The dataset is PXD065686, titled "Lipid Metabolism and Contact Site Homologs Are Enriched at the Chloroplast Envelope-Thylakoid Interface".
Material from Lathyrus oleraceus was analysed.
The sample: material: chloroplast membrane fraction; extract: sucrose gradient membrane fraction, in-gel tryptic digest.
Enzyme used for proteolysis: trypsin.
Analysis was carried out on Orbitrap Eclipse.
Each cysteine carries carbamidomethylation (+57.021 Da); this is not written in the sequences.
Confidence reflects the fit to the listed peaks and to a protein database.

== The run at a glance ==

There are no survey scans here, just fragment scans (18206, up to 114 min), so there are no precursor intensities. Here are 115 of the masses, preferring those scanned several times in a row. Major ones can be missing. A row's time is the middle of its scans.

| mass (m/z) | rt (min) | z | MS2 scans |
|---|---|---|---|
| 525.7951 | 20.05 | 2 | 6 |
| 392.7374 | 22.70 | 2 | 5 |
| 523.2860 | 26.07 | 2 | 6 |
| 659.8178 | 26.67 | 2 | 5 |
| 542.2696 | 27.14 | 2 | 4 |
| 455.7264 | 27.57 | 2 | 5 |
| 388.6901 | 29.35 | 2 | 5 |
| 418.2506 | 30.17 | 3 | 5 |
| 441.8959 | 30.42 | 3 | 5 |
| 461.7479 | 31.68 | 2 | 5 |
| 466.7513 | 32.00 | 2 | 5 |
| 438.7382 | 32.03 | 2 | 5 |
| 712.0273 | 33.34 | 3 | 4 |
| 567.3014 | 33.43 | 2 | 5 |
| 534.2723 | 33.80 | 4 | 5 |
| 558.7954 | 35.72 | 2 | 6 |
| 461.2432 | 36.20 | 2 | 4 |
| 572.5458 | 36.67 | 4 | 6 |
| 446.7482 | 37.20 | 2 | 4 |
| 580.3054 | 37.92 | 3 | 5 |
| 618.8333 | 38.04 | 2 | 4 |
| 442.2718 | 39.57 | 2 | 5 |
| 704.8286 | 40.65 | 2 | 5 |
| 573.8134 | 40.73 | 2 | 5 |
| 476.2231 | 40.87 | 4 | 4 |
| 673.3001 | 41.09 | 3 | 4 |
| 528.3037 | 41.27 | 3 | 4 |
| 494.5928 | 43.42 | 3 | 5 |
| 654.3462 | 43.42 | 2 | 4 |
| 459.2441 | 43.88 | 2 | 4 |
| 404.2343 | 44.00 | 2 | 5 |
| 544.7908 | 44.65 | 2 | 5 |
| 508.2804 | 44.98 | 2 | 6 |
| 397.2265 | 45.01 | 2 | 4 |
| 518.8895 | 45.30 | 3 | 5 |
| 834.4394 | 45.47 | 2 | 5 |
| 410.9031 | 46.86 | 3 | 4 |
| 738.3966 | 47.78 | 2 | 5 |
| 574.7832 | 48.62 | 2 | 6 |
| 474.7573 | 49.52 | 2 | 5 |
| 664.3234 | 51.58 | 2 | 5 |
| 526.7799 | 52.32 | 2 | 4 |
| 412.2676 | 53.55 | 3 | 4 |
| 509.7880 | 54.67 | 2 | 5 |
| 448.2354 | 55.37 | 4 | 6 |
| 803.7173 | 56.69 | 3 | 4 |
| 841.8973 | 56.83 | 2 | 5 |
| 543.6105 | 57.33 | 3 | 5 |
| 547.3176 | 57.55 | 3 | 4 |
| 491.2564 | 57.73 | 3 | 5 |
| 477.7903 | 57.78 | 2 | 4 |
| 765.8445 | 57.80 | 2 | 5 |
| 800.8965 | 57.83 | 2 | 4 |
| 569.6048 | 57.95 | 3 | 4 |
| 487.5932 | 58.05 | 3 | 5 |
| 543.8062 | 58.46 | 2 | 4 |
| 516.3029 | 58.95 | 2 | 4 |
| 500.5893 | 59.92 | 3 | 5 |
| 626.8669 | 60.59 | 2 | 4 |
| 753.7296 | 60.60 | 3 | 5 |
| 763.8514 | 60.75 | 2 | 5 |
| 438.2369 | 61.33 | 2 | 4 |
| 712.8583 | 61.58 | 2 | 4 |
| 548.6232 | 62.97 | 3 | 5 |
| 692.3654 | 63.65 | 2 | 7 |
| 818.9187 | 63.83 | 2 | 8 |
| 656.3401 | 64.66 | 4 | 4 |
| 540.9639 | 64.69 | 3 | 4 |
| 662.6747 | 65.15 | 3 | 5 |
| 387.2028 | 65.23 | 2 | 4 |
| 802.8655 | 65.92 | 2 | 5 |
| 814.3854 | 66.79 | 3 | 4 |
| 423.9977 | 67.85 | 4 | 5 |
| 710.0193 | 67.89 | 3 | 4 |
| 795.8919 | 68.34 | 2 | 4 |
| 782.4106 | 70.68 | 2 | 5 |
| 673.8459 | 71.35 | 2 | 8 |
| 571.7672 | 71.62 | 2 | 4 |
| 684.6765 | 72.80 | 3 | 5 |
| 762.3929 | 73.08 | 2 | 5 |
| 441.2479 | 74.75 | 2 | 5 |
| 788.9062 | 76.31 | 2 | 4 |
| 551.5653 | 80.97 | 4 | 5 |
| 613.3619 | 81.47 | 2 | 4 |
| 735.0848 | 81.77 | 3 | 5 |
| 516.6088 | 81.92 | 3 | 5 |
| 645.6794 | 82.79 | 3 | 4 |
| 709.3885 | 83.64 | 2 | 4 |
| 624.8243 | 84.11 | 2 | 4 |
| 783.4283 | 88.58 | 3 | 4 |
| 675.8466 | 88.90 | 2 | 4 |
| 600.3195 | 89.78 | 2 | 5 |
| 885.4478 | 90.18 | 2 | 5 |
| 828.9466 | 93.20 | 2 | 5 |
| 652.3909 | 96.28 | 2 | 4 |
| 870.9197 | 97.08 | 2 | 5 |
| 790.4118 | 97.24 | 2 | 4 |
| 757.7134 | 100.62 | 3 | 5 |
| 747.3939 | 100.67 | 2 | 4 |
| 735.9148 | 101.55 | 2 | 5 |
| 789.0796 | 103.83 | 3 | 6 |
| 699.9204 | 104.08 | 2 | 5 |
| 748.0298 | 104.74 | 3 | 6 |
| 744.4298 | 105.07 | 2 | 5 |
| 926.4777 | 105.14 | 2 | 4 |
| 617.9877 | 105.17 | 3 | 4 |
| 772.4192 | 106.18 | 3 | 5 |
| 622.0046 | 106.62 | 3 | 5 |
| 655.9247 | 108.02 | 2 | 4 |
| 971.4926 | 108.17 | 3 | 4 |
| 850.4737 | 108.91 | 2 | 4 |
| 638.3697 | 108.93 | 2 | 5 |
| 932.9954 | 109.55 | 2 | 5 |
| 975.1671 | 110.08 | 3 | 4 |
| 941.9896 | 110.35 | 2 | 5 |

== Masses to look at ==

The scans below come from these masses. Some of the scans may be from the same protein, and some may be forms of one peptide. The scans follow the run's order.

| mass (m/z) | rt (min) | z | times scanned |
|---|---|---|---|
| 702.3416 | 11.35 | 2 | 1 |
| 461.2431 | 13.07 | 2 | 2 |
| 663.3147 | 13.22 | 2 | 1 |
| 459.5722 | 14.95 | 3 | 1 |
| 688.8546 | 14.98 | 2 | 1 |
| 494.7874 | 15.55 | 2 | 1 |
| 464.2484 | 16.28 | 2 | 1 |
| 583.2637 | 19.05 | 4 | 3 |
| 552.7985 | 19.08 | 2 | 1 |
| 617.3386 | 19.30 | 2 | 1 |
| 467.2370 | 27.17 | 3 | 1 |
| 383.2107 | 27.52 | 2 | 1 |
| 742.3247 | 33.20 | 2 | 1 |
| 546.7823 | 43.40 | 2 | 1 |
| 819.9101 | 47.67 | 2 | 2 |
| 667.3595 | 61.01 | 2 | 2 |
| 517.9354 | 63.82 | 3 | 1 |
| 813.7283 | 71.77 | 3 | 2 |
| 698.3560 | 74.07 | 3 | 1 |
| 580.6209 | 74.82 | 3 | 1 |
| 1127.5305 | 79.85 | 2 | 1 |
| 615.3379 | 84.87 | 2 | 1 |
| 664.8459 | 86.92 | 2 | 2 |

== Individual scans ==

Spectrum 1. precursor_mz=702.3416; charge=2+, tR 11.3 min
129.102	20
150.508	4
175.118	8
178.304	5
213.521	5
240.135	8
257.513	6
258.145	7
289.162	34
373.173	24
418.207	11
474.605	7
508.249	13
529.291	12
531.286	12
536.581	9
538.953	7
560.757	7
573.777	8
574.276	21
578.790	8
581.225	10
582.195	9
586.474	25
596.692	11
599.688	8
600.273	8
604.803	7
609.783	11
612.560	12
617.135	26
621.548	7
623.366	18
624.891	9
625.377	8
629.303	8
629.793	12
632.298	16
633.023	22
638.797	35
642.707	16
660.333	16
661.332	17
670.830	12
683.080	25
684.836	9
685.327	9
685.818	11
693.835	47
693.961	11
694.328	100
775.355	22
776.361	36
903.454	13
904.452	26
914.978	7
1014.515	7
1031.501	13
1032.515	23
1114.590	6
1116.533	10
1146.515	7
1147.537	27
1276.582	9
Fragment matches: 175.118 [y1 +R] | 289.162 [y2 +N] | 418.207 [y3 +E] | 531.286 [y4 +I] | 660.333 [y5 +E] | 775.355 [y6 +D] | 903.454 [y7 +K] | 1031.501 [y8 +Q] | 573.777 [y9^2 +D] | 258.145 [b2 +KE] | 373.173 [b3 +D] | 629.793 [y10-NH3^2] | 240.135 [b2-H2O] | 693.835 [precursor-NH3^2]
Plausible peptides:
1. KEDQKDEIENR (confidence 99%)

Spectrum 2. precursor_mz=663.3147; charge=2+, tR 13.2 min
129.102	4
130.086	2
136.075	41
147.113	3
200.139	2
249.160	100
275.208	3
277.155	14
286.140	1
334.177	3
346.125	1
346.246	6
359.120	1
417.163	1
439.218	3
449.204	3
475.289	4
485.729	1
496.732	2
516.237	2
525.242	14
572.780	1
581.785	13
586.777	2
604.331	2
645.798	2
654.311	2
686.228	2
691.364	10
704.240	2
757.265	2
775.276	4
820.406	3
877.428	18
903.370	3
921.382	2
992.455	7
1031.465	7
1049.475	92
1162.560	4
Fragment matches: 147.113 [y1 +K] | 275.208 [y2 +K] | 346.246 [y3 +A] | 475.289 [y4 +E] | 604.331 [y5 +E] | 691.364 [y6 +S] | 820.406 [y7 +E] | 877.428 [y8 +G] | 439.218 [y8^2] | 992.455 [y9 +D] | 496.732 [y9^2] | 1049.475 [y10 +G] | 525.242 [y10^2] | 1162.560 [y11 +I] | 581.785 [y11^2] | 277.155 [b2 +YI] | 334.177 [b3 +G] | 449.204 [b4 +D] | 129.102 [y1-H2O] | 130.086 [y1-NH3] | 1031.465 [y10-H2O] | 516.237 [y10-H2O^2] | 572.780 [y11-H2O^2] | 249.160 [a2] | 654.311 [precursor-H2O^2] | 200.139 [int(AK)] | 286.140 [int(IGD)] | 346.125 [int(ESE)] | 359.120 [int(GDGE)] | 417.163 [int(SEEA)] | 136.075 [imm Y]
Plausible peptides:
1. YIGDGESEEAKK (confidence 99%)

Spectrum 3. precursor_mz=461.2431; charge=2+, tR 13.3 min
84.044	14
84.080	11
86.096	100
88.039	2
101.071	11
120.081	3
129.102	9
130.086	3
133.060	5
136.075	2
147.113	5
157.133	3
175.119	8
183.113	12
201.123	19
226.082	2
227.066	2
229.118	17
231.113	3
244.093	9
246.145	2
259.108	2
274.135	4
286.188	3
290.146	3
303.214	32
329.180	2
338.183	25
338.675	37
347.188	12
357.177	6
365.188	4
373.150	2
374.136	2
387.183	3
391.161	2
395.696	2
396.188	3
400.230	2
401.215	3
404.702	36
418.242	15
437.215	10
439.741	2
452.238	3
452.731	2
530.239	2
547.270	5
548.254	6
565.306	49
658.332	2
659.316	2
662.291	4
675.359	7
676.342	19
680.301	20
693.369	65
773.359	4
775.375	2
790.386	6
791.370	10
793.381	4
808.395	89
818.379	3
Fragment matches: 147.113 [y1 +K] | 303.214 [y2 +R] | 418.242 [y3 +D] | 565.306 [y4 +F] | 693.369 [y5 +Q] | 347.188 [y5^2] | 808.395 [y6 +D] | 404.702 [y6^2] | 229.118 [b2 +ID] | 357.177 [b3 +Q] | 775.375 [b6 +FDR] | 129.102 [y1-H2O] | 130.086 [y1-NH3] | 286.188 [y2-NH3] | 400.230 [y3-H2O] | 401.215 [y3-NH3] | 675.359 [y5-H2O] | 676.342 [y5-NH3] | 338.183 [y5-H2O^2] | 338.675 [y5-NH3^2] | 790.386 [y6-H2O] | 791.370 [y6-NH3] | 395.696 [y6-H2O^2] | 396.188 [y6-NH3^2] | 201.123 [a2] | 329.180 [a3] | 452.238 [precursor-H2O^2] | 452.731 [precursor-NH3^2] | 244.093 [int(DQ)] | 391.161 [int(DQF)] | 84.044 [imm Q-NH3] | 84.080 [imm K-NH3] | 86.096 [imm L/I] | 88.039 [imm D] | 101.071 [imm Q] | 120.081 [imm F]
Plausible peptides:
1. IDQFDRK (confidence 99%)

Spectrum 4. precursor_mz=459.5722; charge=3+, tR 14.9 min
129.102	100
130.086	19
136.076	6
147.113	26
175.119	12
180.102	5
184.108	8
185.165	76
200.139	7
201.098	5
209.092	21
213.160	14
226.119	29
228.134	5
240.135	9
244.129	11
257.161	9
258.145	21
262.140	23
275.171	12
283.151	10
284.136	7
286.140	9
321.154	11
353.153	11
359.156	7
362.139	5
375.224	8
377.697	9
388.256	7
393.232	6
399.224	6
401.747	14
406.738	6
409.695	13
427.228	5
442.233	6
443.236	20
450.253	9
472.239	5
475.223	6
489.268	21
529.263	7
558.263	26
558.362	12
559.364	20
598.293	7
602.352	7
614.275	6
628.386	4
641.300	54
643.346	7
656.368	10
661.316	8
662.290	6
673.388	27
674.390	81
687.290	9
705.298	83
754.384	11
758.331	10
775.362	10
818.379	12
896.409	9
Fragment matches: 147.113 [y1 +K] | 262.140 [y2 +D] | 375.224 [y3 +I] | 489.268 [y4 +N] | 602.352 [y5 +I] | 258.145 [b2 +KE] | 180.102 [b3^2 +T] | 661.316 [b6 +TSN] | 775.362 [b7 +N] | 129.102 [y1-H2O] | 130.086 [y1-NH3] | 244.129 [y2-H2O] | 472.239 [y4-NH3] | 240.135 [b2-H2O] | 442.233 [b4-H2O] | 529.263 [b5-H2O] | 758.331 [b7-NH3]
Plausible peptides:
1. KETTSNNINIDK (confidence 99%)

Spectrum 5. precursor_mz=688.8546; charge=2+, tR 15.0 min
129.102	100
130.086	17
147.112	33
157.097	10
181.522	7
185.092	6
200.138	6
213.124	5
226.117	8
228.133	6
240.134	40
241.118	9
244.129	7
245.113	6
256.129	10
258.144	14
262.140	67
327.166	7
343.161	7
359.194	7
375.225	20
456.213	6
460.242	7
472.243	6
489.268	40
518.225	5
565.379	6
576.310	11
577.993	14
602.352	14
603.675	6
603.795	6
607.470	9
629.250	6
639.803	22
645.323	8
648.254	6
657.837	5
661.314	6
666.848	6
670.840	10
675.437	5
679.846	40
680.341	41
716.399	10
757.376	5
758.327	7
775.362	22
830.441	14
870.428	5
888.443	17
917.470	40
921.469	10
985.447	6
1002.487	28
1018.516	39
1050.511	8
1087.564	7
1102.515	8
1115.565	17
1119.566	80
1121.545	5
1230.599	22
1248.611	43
The same neutral mass as scan 4, at another charge and at about the same time. Recurring here: that scan's b2, b6, b7, y1, y2, y3, y4 and y5.
Fragment matches: 147.112 [y1 +K] | 262.140 [y2 +D] | 375.225 [y3 +I] | 489.268 [y4 +N] | 602.352 [y5 +I] | 716.399 [y6 +N] | 830.441 [y7 +N] | 917.470 [y8 +S] | 1018.516 [y9 +T] | 1119.566 [y10 +T] | 1248.611 [y11 +E] | 258.144 [b2 +KE] | 359.194 [b3 +T] | 460.242 [b4 +T] | 661.314 [b6 +SN] | 775.362 [b7 +N] | 888.443 [b8 +I] | 1002.487 [b9 +N] | 1115.565 [b10 +I] | 1230.599 [b11 +D] | 129.102 [y1-H2O] | 130.086 [y1-NH3] | 244.129 [y2-H2O] | 245.113 [y2-NH3] | 472.243 [y4-NH3] | 240.134 [b2-H2O] | 241.118 [b2-NH3] | 758.327 [b7-NH3] | 870.428 [b8-H2O] | 679.846 [precursor-H2O^2] | 680.341 [precursor-NH3^2] | 200.138 [int(NI-CO)] | 228.133 [int(NI)] | 343.161 [int(NID)]
Plausible peptides:
1. KETTSNNINIDK (confidence 99%)

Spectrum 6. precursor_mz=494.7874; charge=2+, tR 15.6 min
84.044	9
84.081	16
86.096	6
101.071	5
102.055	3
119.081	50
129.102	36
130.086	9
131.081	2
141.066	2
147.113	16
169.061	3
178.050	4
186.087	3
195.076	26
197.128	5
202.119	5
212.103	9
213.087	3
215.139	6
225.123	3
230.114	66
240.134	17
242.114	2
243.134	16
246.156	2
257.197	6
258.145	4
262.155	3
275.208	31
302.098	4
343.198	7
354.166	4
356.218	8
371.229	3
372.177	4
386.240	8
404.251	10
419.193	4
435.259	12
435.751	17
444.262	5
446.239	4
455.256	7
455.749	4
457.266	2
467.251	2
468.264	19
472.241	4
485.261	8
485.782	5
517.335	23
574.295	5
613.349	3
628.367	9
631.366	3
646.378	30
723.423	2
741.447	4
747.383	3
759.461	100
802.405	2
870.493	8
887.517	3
Fragment matches: 147.113 [y1 +K] | 275.208 [y2 +K] | 404.251 [y3 +E] | 517.335 [y4 +L] | 646.378 [y5 +E] | 759.461 [y6 +L] | 887.517 [y7 +Q] | 444.262 [y7^2] | 230.114 [b2 +TQ] | 343.198 [b3 +L] | 472.241 [b4 +E] | 129.102 [y1-H2O] | 130.086 [y1-NH3] | 257.197 [y2-H2O] | 386.240 [y3-H2O] | 628.367 [y5-H2O] | 741.447 [y6-H2O] | 371.229 [y6-H2O^2] | 870.493 [y7-NH3] | 435.259 [y7-H2O^2] | 435.751 [y7-NH3^2] | 212.103 [b2-H2O] | 213.087 [b2-NH3] | 202.119 [a2] | 485.782 [precursor-H2O^2] | 215.139 [int(LE-CO)] | 225.123 [int(LE-H2O)] | 240.134 [int(EK-H2O)] | 243.134 [int(LE)] | 258.145 [int(EK)] | 354.166 [int(ELE-H2O)] | 356.218 [int(LEL)] | 372.177 [int(ELE)] | 485.261 [int(LELE)] | 84.044 [imm E-H2O] | 84.081 [imm K-NH3] | 86.096 [imm L/I] | 101.071 [imm Q] | 102.055 [imm E]
Plausible peptides:
1. TQLELEKK (confidence 99%)

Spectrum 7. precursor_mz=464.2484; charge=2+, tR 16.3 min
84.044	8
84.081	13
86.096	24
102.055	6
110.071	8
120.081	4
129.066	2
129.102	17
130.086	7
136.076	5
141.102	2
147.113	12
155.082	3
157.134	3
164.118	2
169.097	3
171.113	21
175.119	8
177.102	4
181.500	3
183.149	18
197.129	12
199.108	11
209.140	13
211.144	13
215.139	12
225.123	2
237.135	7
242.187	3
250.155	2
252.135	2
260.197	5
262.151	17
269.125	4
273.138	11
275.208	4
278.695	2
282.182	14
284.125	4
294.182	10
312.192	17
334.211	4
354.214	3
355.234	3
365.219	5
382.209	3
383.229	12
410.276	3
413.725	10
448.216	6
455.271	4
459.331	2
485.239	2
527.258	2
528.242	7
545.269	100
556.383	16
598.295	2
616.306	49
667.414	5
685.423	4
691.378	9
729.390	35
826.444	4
Fragment matches: 175.119 [y1 +R] | 262.151 [y2 +S] | 448.216 [y4 +GE] | 545.269 [y5 +P] | 273.138 [y5^2] | 616.306 [y6 +A] | 729.390 [y7 +L] | 826.444 [y8 +P] | 413.725 [y8^2] | 199.108 [b2 +TP] | 312.192 [b3 +L] | 383.229 [b4 +A] | 527.258 [y5-H2O] | 528.242 [y5-NH3] | 598.295 [y6-H2O] | 294.182 [b3-H2O] | 365.219 [b4-H2O] | 171.113 [a2] | 355.234 [a4] | 141.102 [int(AP-CO)] | 155.082 [int(PG)] | 169.097 [int(AP)] | 183.149 [int(PL-CO)] | 211.144 [int(PL)] | 282.182 [int(PLA)] | 284.125 [int(PGE)] | 84.044 [imm E-H2O] | 86.096 [imm L/I] | 102.055 [imm E]
Plausible peptides:
1. TPLAPGESR (confidence 99%)

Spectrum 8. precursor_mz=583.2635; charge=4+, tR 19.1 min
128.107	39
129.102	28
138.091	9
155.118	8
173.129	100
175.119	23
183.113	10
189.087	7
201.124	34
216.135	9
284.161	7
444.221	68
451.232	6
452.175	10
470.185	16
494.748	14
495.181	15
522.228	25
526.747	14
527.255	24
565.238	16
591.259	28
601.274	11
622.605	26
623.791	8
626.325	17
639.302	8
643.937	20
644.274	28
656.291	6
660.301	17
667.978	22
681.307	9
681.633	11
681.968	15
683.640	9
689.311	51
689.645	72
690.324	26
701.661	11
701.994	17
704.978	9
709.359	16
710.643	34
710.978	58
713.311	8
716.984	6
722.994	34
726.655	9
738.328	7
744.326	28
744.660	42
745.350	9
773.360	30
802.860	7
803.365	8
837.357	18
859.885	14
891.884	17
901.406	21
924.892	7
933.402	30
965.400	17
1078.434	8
Fragment matches: no ion series assigned
Plausible peptides: none found

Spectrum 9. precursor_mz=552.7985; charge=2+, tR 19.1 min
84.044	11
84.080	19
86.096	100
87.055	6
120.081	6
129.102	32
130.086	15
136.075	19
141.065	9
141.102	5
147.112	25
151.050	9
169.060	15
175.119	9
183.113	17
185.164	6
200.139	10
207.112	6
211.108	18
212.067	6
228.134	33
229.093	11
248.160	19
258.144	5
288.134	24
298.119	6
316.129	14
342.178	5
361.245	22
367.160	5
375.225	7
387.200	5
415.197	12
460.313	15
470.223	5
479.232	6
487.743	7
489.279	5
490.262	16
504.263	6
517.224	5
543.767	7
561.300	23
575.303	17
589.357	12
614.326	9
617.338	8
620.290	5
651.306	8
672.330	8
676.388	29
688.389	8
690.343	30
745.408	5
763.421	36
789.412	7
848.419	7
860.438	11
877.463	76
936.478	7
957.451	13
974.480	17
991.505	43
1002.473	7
Fragment matches: 147.112 [y1 +K] | 248.160 [y2 +T] | 361.245 [y3 +L] | 460.313 [y4 +V] | 589.357 [y5 +E] | 676.388 [y6 +S] | 763.421 [y7 +S] | 877.463 [y8 +N] | 991.505 [y9 +N] | 228.134 [b2 +IN] | 342.178 [b3 +N] | 129.102 [y1-H2O] | 130.086 [y1-NH3] | 745.408 [y7-H2O] | 860.438 [y8-NH3] | 974.480 [y9-NH3] | 487.743 [y9-NH3^2] | 211.108 [b2-NH3] | 200.139 [a2] | 229.093 [int(NN)] | 84.044 [imm E-H2O] | 84.080 [imm K-NH3] | 86.096 [imm L/I] | 87.055 [imm N]
Plausible peptides:
1. INNSSEVLTK (confidence 99%)

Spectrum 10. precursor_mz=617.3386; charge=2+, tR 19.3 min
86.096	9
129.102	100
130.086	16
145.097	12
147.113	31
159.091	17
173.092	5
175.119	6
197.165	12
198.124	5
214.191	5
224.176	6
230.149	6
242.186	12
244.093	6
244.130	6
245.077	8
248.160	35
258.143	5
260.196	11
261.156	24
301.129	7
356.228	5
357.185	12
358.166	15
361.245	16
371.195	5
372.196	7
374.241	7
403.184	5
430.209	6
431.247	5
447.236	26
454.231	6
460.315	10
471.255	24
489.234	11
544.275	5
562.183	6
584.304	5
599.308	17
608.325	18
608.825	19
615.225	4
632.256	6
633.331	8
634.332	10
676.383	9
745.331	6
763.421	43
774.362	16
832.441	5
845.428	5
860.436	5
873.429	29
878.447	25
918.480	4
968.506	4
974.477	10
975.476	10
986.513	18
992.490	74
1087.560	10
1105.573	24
Against scan 9, the neutral mass is about 129.08 Da heavier. Shared peaks include scan 9's y1, y2, y3, y4, y6 and y7. Shifted by that mass: that scan's b3 to 471.255 (b4 here).
Fragment matches: 147.113 [y1 +K] | 248.160 [y2 +T] | 361.245 [y3 +L] | 460.315 [y4 +V] | 676.383 [y6 +SE] | 763.421 [y7 +S] | 878.447 [y8 +N(+0.98)] | 992.490 [y9 +N] | 1105.573 [y10 +I] | 242.186 [b2 +KI] | 356.228 [b3 +N] | 471.255 [b4 +N(+0.98)] | 774.362 [b7 +SSE] | 873.429 [b8 +V] | 986.513 [b9 +L] | 1087.560 [b10 +T] | 129.102 [y1-H2O] | 130.086 [y1-NH3] | 230.149 [y2-H2O] | 860.436 [y8-H2O] | 974.477 [y9-H2O] | 224.176 [b2-H2O] | 454.231 [b4-NH3] | 968.506 [b9-H2O] | 214.191 [a2] | 608.825 [precursor-NH3^2] | 403.184 [int(SSEV)] | 86.096 [imm L/I] | 975.476 [y9-H2O+i]
Plausible peptides:
1. KINN(+0.98)SSEVLTK (confidence 99%)

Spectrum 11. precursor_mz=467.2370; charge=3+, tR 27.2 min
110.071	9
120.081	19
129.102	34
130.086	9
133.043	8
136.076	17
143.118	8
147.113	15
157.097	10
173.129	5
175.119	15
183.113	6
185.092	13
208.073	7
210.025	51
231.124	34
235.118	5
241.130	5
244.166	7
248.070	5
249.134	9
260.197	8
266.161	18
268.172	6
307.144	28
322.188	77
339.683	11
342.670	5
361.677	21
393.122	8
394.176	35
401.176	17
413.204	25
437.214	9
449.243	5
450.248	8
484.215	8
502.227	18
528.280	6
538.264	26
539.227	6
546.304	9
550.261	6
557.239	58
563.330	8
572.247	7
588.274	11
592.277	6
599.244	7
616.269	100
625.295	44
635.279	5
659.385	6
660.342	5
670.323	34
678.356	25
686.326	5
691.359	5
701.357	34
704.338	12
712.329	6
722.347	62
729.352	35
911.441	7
Fragment matches: 175.119 [y1 +R] | 322.188 [y2 +F] | 437.214 [y3 +D] | 538.264 [y4 +T] | 625.295 [y5 +S] | 722.347 [y6 +P] | 361.677 [y6^2] | 266.161 [b2 +KH] | 450.248 [b4 +PS] | 563.330 [b5 +I] | 678.356 [b6 +D] | 339.683 [b6^2] | 704.338 [y6-H2O] | 249.134 [b2-NH3] | 546.304 [b5-NH3] | 660.342 [b6-H2O] | 413.204 [int(PSID)] | 110.071 [imm H] | 120.081 [imm F]
Plausible peptides:
1. KHPSIDPSTDFR (confidence 99%)
Further peaks fit a co-eluting peptide: REDTNILYSCK (3+), giving 147.113 [y1] | 307.144 [y2] | 394.176 [y3] | 401.176 [b3] | 502.227 [b4] | 557.239 [y4] | 616.269 [b5] | 670.323 [y5] | 729.352 [b6]

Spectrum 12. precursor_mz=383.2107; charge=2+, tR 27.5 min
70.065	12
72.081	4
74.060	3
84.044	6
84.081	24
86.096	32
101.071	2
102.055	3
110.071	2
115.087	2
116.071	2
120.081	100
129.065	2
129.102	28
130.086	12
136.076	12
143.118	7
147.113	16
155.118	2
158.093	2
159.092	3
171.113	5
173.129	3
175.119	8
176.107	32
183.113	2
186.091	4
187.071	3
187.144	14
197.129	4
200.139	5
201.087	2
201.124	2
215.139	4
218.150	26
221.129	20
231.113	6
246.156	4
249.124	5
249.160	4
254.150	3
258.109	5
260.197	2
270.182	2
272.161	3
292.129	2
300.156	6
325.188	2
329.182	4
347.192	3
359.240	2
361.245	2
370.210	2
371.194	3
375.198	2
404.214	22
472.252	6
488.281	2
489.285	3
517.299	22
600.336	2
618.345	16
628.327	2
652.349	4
Fragment matches: 147.113 [y1 +K] | 218.150 [y2 +A] | 347.192 [y3 +E] | 404.214 [y4 +G] | 517.299 [y5 +L] | 618.345 [y6 +T] | 249.124 [b2 +FT] | 129.102 [y1-H2O] | 130.086 [y1-NH3] | 200.139 [y2-H2O] | 201.124 [y2-NH3] | 329.182 [y3-H2O] | 600.336 [y6-H2O] | 231.113 [b2-H2O] | 221.129 [a2] | 143.118 [int(LG-CO)] | 171.113 [int(LG)] | 187.071 [int(GE)] | 187.144 [int(TL-CO)] | 197.129 [int(TL-H2O)] | 201.087 [int(EA)] | 215.139 [int(TL)] | 254.150 [int(TLG-H2O)] | 258.109 [int(GEA)] | 272.161 [int(TLG)] | 300.156 [int(LGE)] | 371.194 [int(LGEA)] | 74.060 [imm T] | 84.044 [imm E-H2O] | 84.081 [imm K-NH3] | 86.096 [imm L/I] | 102.055 [imm E] | 120.081 [imm F]
Plausible peptides:
1. FTLGEAK (confidence 99%)

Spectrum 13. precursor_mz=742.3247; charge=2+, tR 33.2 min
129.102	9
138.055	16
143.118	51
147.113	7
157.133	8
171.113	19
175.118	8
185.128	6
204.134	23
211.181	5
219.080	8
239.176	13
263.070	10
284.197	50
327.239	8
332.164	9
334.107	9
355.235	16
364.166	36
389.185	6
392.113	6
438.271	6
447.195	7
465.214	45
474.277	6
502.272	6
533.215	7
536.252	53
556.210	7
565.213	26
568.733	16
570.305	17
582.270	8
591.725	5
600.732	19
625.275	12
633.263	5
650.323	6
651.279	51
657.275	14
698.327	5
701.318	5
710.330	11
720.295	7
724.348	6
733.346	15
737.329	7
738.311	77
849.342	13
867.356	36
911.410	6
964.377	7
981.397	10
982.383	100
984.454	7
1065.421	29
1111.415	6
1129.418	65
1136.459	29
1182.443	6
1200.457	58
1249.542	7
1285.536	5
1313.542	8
Fragment matches: 147.113 [y1 +K] | 204.134 [y2 +G] | 364.166 [y3 +C] | 465.214 [y4 +T] | 536.252 [y5 +A] | 651.279 [y6 +N(+0.98)] | 738.311 [y7 +S] | 867.356 [y8 +E] | 982.383 [y9 +D] | 1129.418 [y10 +M(+15.99)] | 565.213 [y10^2] | 1200.457 [y11 +A] | 600.732 [y11^2] | 1313.542 [y12 +L] | 657.275 [y12^2] | 171.113 [b2 +GI] | 284.197 [b3 +L] | 355.235 [b4 +A] | 502.272 [b5 +M(+15.99)] | 129.102 [y1-H2O] | 633.263 [y6-H2O] | 720.295 [y7-H2O] | 849.342 [y8-H2O] | 964.377 [y9-H2O] | 1065.421 [y10-CH4SO] | 1111.415 [y10-H2O] | 533.215 [y10-CH4SO^2] | 556.210 [y10-H2O^2] | 1136.459 [y11-CH4SO] | 1182.443 [y11-H2O] | 568.733 [y11-CH4SO^2] | 591.725 [y11-H2O^2] | 1249.542 [y12-CH4SO] | 625.275 [y12-CH4SO^2] | 438.271 [b5-CH4SO] | 143.118 [a2] | 327.239 [a4] | 474.277 [a5] | 710.330 [precursor-CH4SO^2] | 157.133 [int(LA-CO)] | 185.128 [int(LA)] | 219.080 [int(AM(+15.99))] | 263.070 [int(M(+15.99)D)] | 332.164 [int(LAM(+15.99))] | 334.107 [int(AM(+15.99)D)] | 392.113 [int(M(+15.99)DE)] | 447.195 [int(LAM(+15.99)D)]
Plausible peptides:
1. GILAM(+15.99)DESN(+0.98)ATCGK (confidence 99%)

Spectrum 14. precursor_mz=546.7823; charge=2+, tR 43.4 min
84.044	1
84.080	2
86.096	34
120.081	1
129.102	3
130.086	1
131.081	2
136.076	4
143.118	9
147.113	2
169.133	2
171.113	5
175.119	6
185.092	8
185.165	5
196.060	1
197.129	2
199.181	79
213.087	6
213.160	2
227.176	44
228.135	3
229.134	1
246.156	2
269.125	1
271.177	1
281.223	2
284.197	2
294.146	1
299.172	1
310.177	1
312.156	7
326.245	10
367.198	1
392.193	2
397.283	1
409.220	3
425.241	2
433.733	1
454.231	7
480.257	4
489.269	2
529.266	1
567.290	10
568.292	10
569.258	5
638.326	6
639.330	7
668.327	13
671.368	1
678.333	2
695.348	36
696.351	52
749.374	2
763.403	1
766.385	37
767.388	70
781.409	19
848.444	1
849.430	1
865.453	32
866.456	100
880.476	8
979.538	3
Fragment matches: 147.113 [y1 +K] | 310.177 [y2 +Y] | 367.198 [y3 +G] | 454.231 [y4 +S] | 569.258 [y5 +D] | 668.327 [y6 +V] | 781.409 [y7 +L] | 880.476 [y8 +V] | 489.269 [y9^2 +P] | 213.087 [b2 +DP] | 312.156 [b3 +V] | 425.241 [b4 +L] | 639.330 [b6 +VD] | 129.102 [y1-H2O] | 130.086 [y1-NH3] | 763.403 [y7-H2O] | 294.146 [b3-H2O] | 185.092 [a2] | 84.080 [imm K-NH3] | 86.096 [imm L/I] | 136.076 [imm Y]
Plausible peptides:
1. DPVLVDSGYK (confidence 99%)
Further peaks fit a co-eluting peptide: LIVAGASAYAR (2+), giving 175.119 [y1] | 227.176 [b2] | 246.156 [y2] | 326.245 [b3] | 397.283 [b4] | 409.220 [y3] | 480.257 [y4] | 567.290 [y5] | 638.326 [y6] | 695.348 [y7] | 766.385 [y8] | 865.453 [y9]

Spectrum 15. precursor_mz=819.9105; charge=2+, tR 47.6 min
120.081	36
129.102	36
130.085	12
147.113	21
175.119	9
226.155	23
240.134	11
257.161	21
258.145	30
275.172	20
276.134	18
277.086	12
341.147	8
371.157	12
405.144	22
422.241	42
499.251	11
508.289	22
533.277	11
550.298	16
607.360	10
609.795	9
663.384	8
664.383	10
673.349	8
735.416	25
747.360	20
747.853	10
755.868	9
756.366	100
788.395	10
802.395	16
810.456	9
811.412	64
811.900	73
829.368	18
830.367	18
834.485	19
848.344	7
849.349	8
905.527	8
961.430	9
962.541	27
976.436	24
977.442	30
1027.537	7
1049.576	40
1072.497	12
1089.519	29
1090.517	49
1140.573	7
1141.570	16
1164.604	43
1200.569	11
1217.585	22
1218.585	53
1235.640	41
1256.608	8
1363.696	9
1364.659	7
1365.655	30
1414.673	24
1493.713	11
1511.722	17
Fragment matches: 147.113 [y1 +K] | 275.172 [y2 +Q] | 422.241 [y3 +F] | 550.298 [y4 +Q] | 663.384 [y5 +L] | 810.456 [y6 +F] | 1140.573 [y9 +NSE] | 755.868 [y13^2] | 226.155 [b2 +KP] | 499.251 [b5 +GTD] | 829.368 [b8 +NSE] | 976.436 [b9 +F] | 1089.519 [b10 +L] | 1217.585 [b11 +Q] | 1364.659 [b12 +F] | 129.102 [y1-H2O] | 130.085 [y1-NH3] | 257.161 [y2-H2O] | 258.145 [y2-NH3] | 533.277 [y4-NH3] | 1493.713 [y13-NH3] | 747.360 [y13-NH3^2] | 1072.497 [b10-NH3] | 1200.569 [b11-NH3] | 371.157 [int(PGTD)] | 120.081 [imm F] | 830.367 [b8+i]
Plausible peptides:
1. KPGTDNSEFLQFQK (confidence 99%)

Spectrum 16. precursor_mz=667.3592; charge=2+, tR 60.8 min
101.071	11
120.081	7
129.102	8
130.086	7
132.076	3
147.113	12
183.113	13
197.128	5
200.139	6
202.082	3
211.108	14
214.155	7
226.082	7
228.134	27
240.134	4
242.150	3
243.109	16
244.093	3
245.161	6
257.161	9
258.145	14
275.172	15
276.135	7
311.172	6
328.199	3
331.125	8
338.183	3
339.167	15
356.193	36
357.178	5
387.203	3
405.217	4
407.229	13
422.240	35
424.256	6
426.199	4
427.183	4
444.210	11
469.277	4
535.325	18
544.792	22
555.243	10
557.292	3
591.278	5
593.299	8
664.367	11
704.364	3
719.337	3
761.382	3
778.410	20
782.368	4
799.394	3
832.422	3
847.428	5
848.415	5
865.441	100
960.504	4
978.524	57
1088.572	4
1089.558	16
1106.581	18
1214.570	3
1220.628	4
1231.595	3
Fragment matches: 147.113 [y1 +K] | 275.172 [y2 +Q] | 422.240 [y3 +F] | 535.325 [y4 +L] | 664.367 [y5 +E] | 778.410 [y6 +N] | 865.441 [y7 +S] | 978.524 [y8 +L] | 1106.581 [y9 +Q] | 1220.628 [y10 +N] | 228.134 [b2 +LN] | 356.193 [b3 +Q] | 469.277 [b4 +L] | 799.394 [b7 +SNE] | 129.102 [y1-H2O] | 130.086 [y1-NH3] | 257.161 [y2-H2O] | 258.145 [y2-NH3] | 405.217 [y3-NH3] | 761.382 [y6-NH3] | 847.428 [y7-H2O] | 848.415 [y7-NH3] | 1088.572 [y9-H2O] | 1089.558 [y9-NH3] | 544.792 [y9-H2O^2] | 211.108 [b2-NH3] | 338.183 [b3-H2O] | 339.167 [b3-NH3] | 782.368 [b7-NH3] | 200.139 [a2] | 328.199 [a3] | 202.082 [int(SN)] | 214.155 [int(QL-CO)] | 226.082 [int(NE-H2O)] | 242.150 [int(QL)] | 243.109 [int(NQ)] | 244.093 [int(NE)] | 276.135 [int(FQ)] | 331.125 [int(SNE)] | 357.178 [int(NEL)] | 444.210 [int(LSNE)] | 101.071 [imm Q] | 120.081 [imm F]
Plausible peptides:
1. LNQLSNELFQK (confidence 99%)

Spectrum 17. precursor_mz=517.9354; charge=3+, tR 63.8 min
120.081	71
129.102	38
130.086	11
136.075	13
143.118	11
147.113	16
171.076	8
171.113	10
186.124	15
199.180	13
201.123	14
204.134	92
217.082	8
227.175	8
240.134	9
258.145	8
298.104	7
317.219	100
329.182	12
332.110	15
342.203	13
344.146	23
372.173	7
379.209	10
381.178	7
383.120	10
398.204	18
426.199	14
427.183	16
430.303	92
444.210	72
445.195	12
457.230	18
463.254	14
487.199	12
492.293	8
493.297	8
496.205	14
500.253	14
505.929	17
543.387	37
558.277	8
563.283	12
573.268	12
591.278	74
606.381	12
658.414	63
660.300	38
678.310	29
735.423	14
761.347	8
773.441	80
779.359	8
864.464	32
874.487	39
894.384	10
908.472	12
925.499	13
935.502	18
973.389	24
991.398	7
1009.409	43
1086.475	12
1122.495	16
Fragment matches: 147.113 [y1 +K] | 204.134 [y2 +G] | 317.219 [y3 +L] | 430.303 [y4 +I] | 543.387 [y5 +I] | 658.414 [y6 +D] | 773.441 [y7 +D] | 874.487 [y8 +T] | 258.145 [b2 +KE] | 329.182 [b3 +A] | 444.210 [b4 +D] | 591.278 [b5 +F] | 678.310 [b6 +S] | 779.359 [b7 +T] | 894.384 [b8 +D] | 1009.409 [b9 +D] | 1122.495 [b10 +I] | 129.102 [y1-H2O] | 130.086 [y1-NH3] | 186.124 [y2-H2O] | 240.134 [b2-H2O] | 426.199 [b4-H2O] | 427.183 [b4-NH3] | 573.268 [b5-H2O] | 660.300 [b6-H2O] | 761.347 [b7-H2O] | 381.178 [b7-H2O^2] | 991.398 [b9-H2O] | 496.205 [b9-H2O^2] | 563.283 [a5] | 143.118 [int(LG-CO)] | 171.113 [int(LG)] | 199.180 [int(II-CO)] | 217.082 [int(TD)] | 227.175 [int(II)] | 332.110 [int(TDD)] | 342.203 [int(DII)] | 344.146 [int(DDI)] | 445.195 [int(TDDI)] | 457.230 [int(DDII)] | 120.081 [imm F]
Plausible peptides:
1. KEADFSTDDIILGK (confidence 99%)

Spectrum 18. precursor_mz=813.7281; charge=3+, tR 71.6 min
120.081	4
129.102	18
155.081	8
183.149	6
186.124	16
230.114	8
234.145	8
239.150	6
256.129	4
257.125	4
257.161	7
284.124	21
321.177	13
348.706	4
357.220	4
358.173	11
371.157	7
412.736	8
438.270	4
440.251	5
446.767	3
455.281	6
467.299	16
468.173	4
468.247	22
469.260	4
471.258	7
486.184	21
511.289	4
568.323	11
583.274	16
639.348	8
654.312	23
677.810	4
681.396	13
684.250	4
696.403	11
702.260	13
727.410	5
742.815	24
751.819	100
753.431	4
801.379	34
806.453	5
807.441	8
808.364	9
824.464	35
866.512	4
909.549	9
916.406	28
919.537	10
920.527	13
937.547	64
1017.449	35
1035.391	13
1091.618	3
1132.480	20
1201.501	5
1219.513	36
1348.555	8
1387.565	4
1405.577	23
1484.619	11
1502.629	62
Fragment matches: 234.145 [y2 +SK] | 321.177 [y3 +S] | 468.247 [y4 +F] | 583.274 [y5 +D] | 654.312 [y6 +A] | 801.379 [y7 +F] | 916.406 [y8 +D] | 1017.449 [y9 +T] | 1132.480 [y10 +D] | 1219.513 [y11 +S] | 1348.555 [y12 +E] | 1405.577 [y13 +G] | 1502.629 [y14 +P] | 751.819 [y14^2] | 808.364 [y15^2 +L] | 186.124 [b2 +GK] | 257.161 [b3 +A] | 467.299 [b5 +PI] | 696.403 [b7 +TQ] | 348.706 [b7^2] | 824.464 [b8 +Q] | 412.736 [b8^2] | 937.547 [b9 +L] | 1091.618 [b11 +PG] | 129.102 [y1-H2O] | 1201.501 [y11-H2O] | 1387.565 [y13-H2O] | 1484.619 [y14-H2O] | 742.815 [y14-H2O^2] | 239.150 [b3-H2O] | 120.081 [b3-H2O^2] | 806.453 [b8-H2O] | 807.441 [b8-NH3] | 919.537 [b9-H2O] | 920.527 [b9-NH3] | 909.549 [a9] | 155.081 [int(PG)] | 230.114 [int(TQ)] | 257.125 [int(QQ)] | 284.124 [int(PGE)] | 358.173 [int(TQQ)] | 371.157 [int(PGES)] | 440.251 [int(PITQ)] | 471.258 [int(ITQQ)] | 486.184 [int(PGESD)] | 681.396 [int(PITQQL)]
Plausible peptides:
1. GKAPITQQLPGESDTDFADFSSK (confidence 99%)

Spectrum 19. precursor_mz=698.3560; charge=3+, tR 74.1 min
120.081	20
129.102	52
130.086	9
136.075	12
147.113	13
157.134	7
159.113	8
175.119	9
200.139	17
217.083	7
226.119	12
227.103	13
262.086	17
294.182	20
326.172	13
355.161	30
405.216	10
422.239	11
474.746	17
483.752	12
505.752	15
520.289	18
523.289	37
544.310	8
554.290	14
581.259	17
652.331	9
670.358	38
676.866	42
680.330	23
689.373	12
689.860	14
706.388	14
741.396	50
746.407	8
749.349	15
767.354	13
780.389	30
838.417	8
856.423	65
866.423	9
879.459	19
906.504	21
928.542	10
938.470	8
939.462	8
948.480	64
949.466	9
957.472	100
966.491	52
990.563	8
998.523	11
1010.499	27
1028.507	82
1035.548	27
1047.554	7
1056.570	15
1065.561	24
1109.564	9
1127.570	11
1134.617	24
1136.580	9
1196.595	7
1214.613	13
Fragment matches: 147.113 [y1 +K] | 294.182 [y2 +F] | 422.239 [y3 +Q] | 523.289 [y4 +T] | 670.358 [y5 +F] | 741.396 [y6 +A] | 856.423 [y7 +D] | 957.472 [y8 +T] | 1028.507 [y9 +A] | 1127.570 [y10 +V] | 1214.613 [y11 +S] | 200.139 [b2 +AK] | 554.290 [b5 +PQE] | 780.389 [b7 +PE] | 879.459 [b8 +V] | 966.491 [b9 +S] | 483.752 [b9^2] | 1065.561 [b10 +V] | 129.102 [y1-H2O] | 130.086 [y1-NH3] | 405.216 [y3-NH3] | 838.417 [y7-H2O] | 939.462 [y8-H2O] | 1010.499 [y9-H2O] | 505.752 [y9-H2O^2] | 1109.564 [y10-H2O] | 1196.595 [y11-H2O] | 938.470 [y17-H2O^2] | 948.480 [b9-H2O] | 949.466 [b9-NH3] | 474.746 [b9-H2O^2] | 1047.554 [b10-H2O] | 217.083 [int(TD)] | 226.119 [int(PQ)] | 227.103 [int(EP)] | 326.172 [int(PEV)] | 355.161 [int(PQE)] | 581.259 [int(PQEPE)] | 680.330 [int(PQEPEV)] | 120.081 [imm F]
Plausible peptides:
1. AKPQEPEVSVATDAFTQFK (confidence 99%)

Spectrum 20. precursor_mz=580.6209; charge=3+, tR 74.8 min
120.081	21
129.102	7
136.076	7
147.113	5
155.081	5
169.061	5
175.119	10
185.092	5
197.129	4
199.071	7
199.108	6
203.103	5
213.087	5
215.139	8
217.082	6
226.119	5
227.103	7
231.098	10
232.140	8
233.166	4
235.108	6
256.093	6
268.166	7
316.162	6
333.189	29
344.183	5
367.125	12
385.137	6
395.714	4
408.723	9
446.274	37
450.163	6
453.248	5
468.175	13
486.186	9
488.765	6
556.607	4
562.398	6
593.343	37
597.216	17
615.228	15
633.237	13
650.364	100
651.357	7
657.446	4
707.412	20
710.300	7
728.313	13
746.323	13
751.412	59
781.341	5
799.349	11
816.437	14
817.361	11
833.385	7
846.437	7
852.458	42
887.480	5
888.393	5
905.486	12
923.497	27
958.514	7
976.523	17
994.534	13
Fragment matches: 175.119 [y1 +R] | 232.140 [y2 +G] | 333.189 [y3 +T] | 446.274 [y4 +I] | 593.343 [y5 +F] | 650.364 [y6 +G] | 751.412 [y7 +T] | 852.458 [y8 +T] | 923.497 [y9 +A] | 994.534 [y10 +A] | 633.237 [b6] | 746.323 [b7 +I] | 817.361 [b8 +A] | 888.393 [b9 +A] | 316.162 [y3-NH3] | 905.486 [y9-H2O] | 453.248 [y9-H2O^2] | 976.523 [y10-H2O] | 488.765 [y10-H2O^2] | 169.061 [b2-H2O] | 256.093 [b3-H2O] | 385.137 [b4-H2O] | 486.186 [b5-H2O] | 615.228 [b6-H2O] | 728.313 [b7-H2O] | 799.349 [b8-H2O] | 185.092 [int(TT-H2O)] | 197.129 [int(IT-H2O)] | 199.071 [int(SE-H2O)] | 203.103 [int(TT)] | 213.087 [int(ET-H2O)] | 215.139 [int(IT)] | 217.082 [int(SE)] | 231.098 [int(ET)] | 344.183 [int(TEI)] | 120.081 [imm F]
Plausible peptides:
1. EGSETEIAATTGFITGR (confidence 99%)

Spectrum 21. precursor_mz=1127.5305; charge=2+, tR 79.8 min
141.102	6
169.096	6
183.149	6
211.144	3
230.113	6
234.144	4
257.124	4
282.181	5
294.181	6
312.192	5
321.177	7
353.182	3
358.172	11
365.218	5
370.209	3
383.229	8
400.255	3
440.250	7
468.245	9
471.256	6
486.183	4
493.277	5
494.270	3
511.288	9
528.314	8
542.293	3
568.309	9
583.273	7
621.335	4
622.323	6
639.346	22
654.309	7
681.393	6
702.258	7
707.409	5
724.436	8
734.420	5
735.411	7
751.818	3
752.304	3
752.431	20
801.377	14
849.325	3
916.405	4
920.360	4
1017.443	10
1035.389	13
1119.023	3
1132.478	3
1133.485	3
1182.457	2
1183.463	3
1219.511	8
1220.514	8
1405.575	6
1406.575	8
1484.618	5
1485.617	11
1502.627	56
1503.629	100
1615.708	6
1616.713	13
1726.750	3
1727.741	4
Against scan 18, the neutral mass is about 185.12 Da lighter. Recurring here: that scan's y7, y8, y9, y10, y11, y13, y14 and y14^2. Shifted by that mass: scan 18's b5 to 282.181 (b3 here), b7 to 511.288 (b5 here), b8 to 639.346 (b6 here), b9 to 752.431 (b7 here).
Fragment matches: 234.144 [y2 +SK] | 321.177 [y3 +S] | 468.245 [y4 +F] | 583.273 [y5 +D] | 654.309 [y6 +A] | 801.377 [y7 +F] | 916.405 [y8 +D] | 1017.443 [y9 +T] | 1132.478 [y10 +D] | 1219.511 [y11 +S] | 1405.575 [y13 +GE] | 1502.627 [y14 +P] | 751.818 [y14^2] | 1615.708 [y15 +L] | 169.096 [b2 +AP] | 282.181 [b3 +I] | 383.229 [b4 +T] | 511.288 [b5 +Q] | 639.346 [b6 +Q] | 752.431 [b7 +L] | 1484.618 [y14-H2O] | 1726.750 [y16-NH3] | 365.218 [b4-H2O] | 493.277 [b5-H2O] | 621.335 [b6-H2O] | 622.323 [b6-NH3] | 734.420 [b7-H2O] | 141.102 [a2] | 724.436 [a7] | 1119.023 [precursor-NH3^2] | 183.149 [int(PI-CO)] | 211.144 [int(PI)] | 230.113 [int(TQ)] | 257.124 [int(QQ)] | 294.181 [int(PIT-H2O)] | 312.192 [int(PIT)] | 358.172 [int(TQQ)] | 370.209 [int(QQL)] | 440.250 [int(PITQ)] | 471.256 [int(ITQQ)] | 486.183 [int(PGESD)] | 568.309 [int(PITQQ)] | 681.393 [int(PITQQL)] | 1133.485 [y10+i] | 1220.514 [y11+i] | 1406.575 [y13+i] | 1503.629 [y14+i] | 1727.741 [y16-NH3+i]
Plausible peptides:
1. APITQQLPGESDTDFADFSSK (confidence 99%)

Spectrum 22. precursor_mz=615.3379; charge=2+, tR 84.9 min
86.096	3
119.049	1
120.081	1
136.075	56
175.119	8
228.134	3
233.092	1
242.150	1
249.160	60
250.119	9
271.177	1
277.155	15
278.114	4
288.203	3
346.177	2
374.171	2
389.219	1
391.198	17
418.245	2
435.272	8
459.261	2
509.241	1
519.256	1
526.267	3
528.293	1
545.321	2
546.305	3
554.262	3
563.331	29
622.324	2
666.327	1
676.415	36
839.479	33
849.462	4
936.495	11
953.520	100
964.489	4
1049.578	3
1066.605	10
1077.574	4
Fragment matches: 175.119 [y1 +R] | 288.203 [y2 +I] | 435.272 [y3 +F] | 563.331 [y4 +Q] | 676.415 [y5 +I] | 839.479 [y6 +Y] | 953.520 [y7 +N] | 1066.605 [y8 +L] | 277.155 [b2 +YL] | 391.198 [b3 +N] | 554.262 [b4 +Y] | 271.177 [y2-NH3] | 418.245 [y3-NH3] | 545.321 [y4-H2O] | 546.305 [y4-NH3] | 936.495 [y7-NH3] | 1049.578 [y8-NH3] | 374.171 [b3-NH3] | 249.160 [a2] | 526.267 [a4] | 228.134 [int(LN)] | 242.150 [int(IQ)] | 250.119 [int(NY-CO)] | 278.114 [int(NY)] | 389.219 [int(IQF)] | 519.256 [int(NYIQ)] | 86.096 [imm L/I] | 120.081 [imm F] | 136.075 [imm Y]
Plausible peptides:
1. YLNYIQFIR (confidence 99%)

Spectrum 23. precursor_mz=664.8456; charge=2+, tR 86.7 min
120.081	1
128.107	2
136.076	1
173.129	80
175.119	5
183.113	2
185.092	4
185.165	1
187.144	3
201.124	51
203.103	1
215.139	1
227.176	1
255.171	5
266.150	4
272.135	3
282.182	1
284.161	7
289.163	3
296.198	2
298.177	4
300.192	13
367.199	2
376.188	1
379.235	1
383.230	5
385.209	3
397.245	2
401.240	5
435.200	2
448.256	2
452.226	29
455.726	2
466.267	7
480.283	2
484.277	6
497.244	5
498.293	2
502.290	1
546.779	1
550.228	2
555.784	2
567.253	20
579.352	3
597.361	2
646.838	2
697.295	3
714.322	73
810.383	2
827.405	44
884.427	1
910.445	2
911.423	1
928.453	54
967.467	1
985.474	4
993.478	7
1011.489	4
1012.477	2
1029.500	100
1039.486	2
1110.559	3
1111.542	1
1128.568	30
Fragment matches: 175.119 [y1 +R] | 289.163 [y2 +N] | 452.226 [y3 +Y] | 567.253 [y4 +D] | 714.322 [y5 +F] | 827.405 [y6 +L] | 928.453 [y7 +T] | 1029.500 [y8 +T] | 1128.568 [y9 +V] | 201.124 [b2 +SL] | 300.192 [b3 +V] | 401.240 [b4 +T] | 502.290 [b5 +T] | 272.135 [y2-NH3] | 435.200 [y3-NH3] | 550.228 [y4-NH3] | 697.295 [y5-NH3] | 810.383 [y6-NH3] | 910.445 [y7-H2O] | 911.423 [y7-NH3] | 455.726 [y7-H2O^2] | 1011.489 [y8-H2O] | 1012.477 [y8-NH3] | 1110.559 [y9-H2O] | 1111.542 [y9-NH3] | 555.784 [y9-H2O^2] | 183.113 [b2-H2O] | 282.182 [b3-H2O] | 383.230 [b4-H2O] | 484.277 [b5-H2O] | 597.361 [b6-H2O] | 173.129 [a2] | 185.092 [int(TT-H2O)] | 187.144 [int(TL-CO)] | 203.103 [int(TT)] | 215.139 [int(TL)] | 376.188 [int(LFD)] | 120.081 [imm F] | 136.076 [imm Y]
Plausible peptides:
1. SLVTTLFDYNR (confidence 99%)

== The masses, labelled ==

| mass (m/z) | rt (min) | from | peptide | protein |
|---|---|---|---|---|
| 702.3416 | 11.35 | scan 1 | KEDQKDEIENR | ycf1 |
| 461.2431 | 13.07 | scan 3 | IDQFDRK | ycf1 |
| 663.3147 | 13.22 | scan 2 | YIGDGESEEAKK | Fructose-bisphosphate aldolase 2, chloroplastic (Q01517) |
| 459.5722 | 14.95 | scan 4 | KETTSNNINIDK | ycf1 |
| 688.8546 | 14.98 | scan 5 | KETTSNNINIDK | ycf1 |
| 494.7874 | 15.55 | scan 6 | TQLELEKK | ycf1 |
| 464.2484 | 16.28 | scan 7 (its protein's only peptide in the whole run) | TPLAPGESR | Uncharacterized protein (A0A9D5A8W3) (rests on one peptide) |
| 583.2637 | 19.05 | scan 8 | not assigned | - |
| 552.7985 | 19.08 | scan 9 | INNSSEVLTK | ycf1 |
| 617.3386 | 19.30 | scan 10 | KINN(+0.98)SSEVLTK | ycf1 |
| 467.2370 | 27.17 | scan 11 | KHPSIDPSTDFR | ycf1 |
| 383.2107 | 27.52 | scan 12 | FTLGEAK | Protein LOW PSII ACCUMULATION 3 (A0A9D4W0I5) |
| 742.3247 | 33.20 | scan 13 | GILAM(+15.99)DESN(+0.98)ATCGK | Fructose-bisphosphate aldolase 2, chloroplastic (Q01517) |
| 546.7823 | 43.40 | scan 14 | DPVLVDSGYK | ycf1 |
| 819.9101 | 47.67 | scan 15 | KPGTDNSEFLQFQK | ycf1 |
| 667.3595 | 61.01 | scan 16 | LNQLSNELFQK | ycf1 |
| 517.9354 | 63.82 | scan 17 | KEADFSTDDIILGK | Chloroplast stem-loop binding protein of 41 kDa b (A0A9D4XT18) |
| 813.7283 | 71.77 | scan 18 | GKAPITQQLPGESDTDFADFSSK | Chloroplast stem-loop binding protein of 41 kDa b (A0A9D4XT18) |
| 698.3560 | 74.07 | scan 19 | AKPQEPEVSVATDAFTQFK | Universal stress protein (A0A9D4XHF0) |
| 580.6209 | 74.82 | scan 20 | EGSETEIAATTGFITGR | ycf1 |
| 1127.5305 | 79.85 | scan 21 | APITQQLPGESDTDFADFSSK | Chloroplast stem-loop binding protein of 41 kDa b (A0A9D4XT18) |
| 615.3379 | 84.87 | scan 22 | YLNYIQFIR | ycf1 |
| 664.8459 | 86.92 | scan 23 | SLVTTLFDYNR | ycf1 |

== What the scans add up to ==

- Scans 1, 3, 4, 5, 6, 9, 10, 11, 14, 15, 16, 20, 22 and 23: 13 peptides of Protein TIC 214 (ycf1, A0A0F6NG81). These scans cover residues 53-69, 126-135, 301-312, 322-332, 417-427, 520-526, 664-675, 739-752, 759-769, 1105-1113, 1439-1446 and 1654-1664 of its 1720 residues.
- Scans 2 and 13: 2 peptides of Fructose-bisphosphate aldolase 2, chloroplastic (Q01517). These scans cover residues 20-33 and 330-341 of its 349 residues.
- Scans 17, 18 and 21: 3 peptides of Chloroplast stem-loop binding protein of 41 kDa b (KIW84_030679, A0A9D4XT18). These scans cover residues 86-108 and 360-373 of its 533 residues.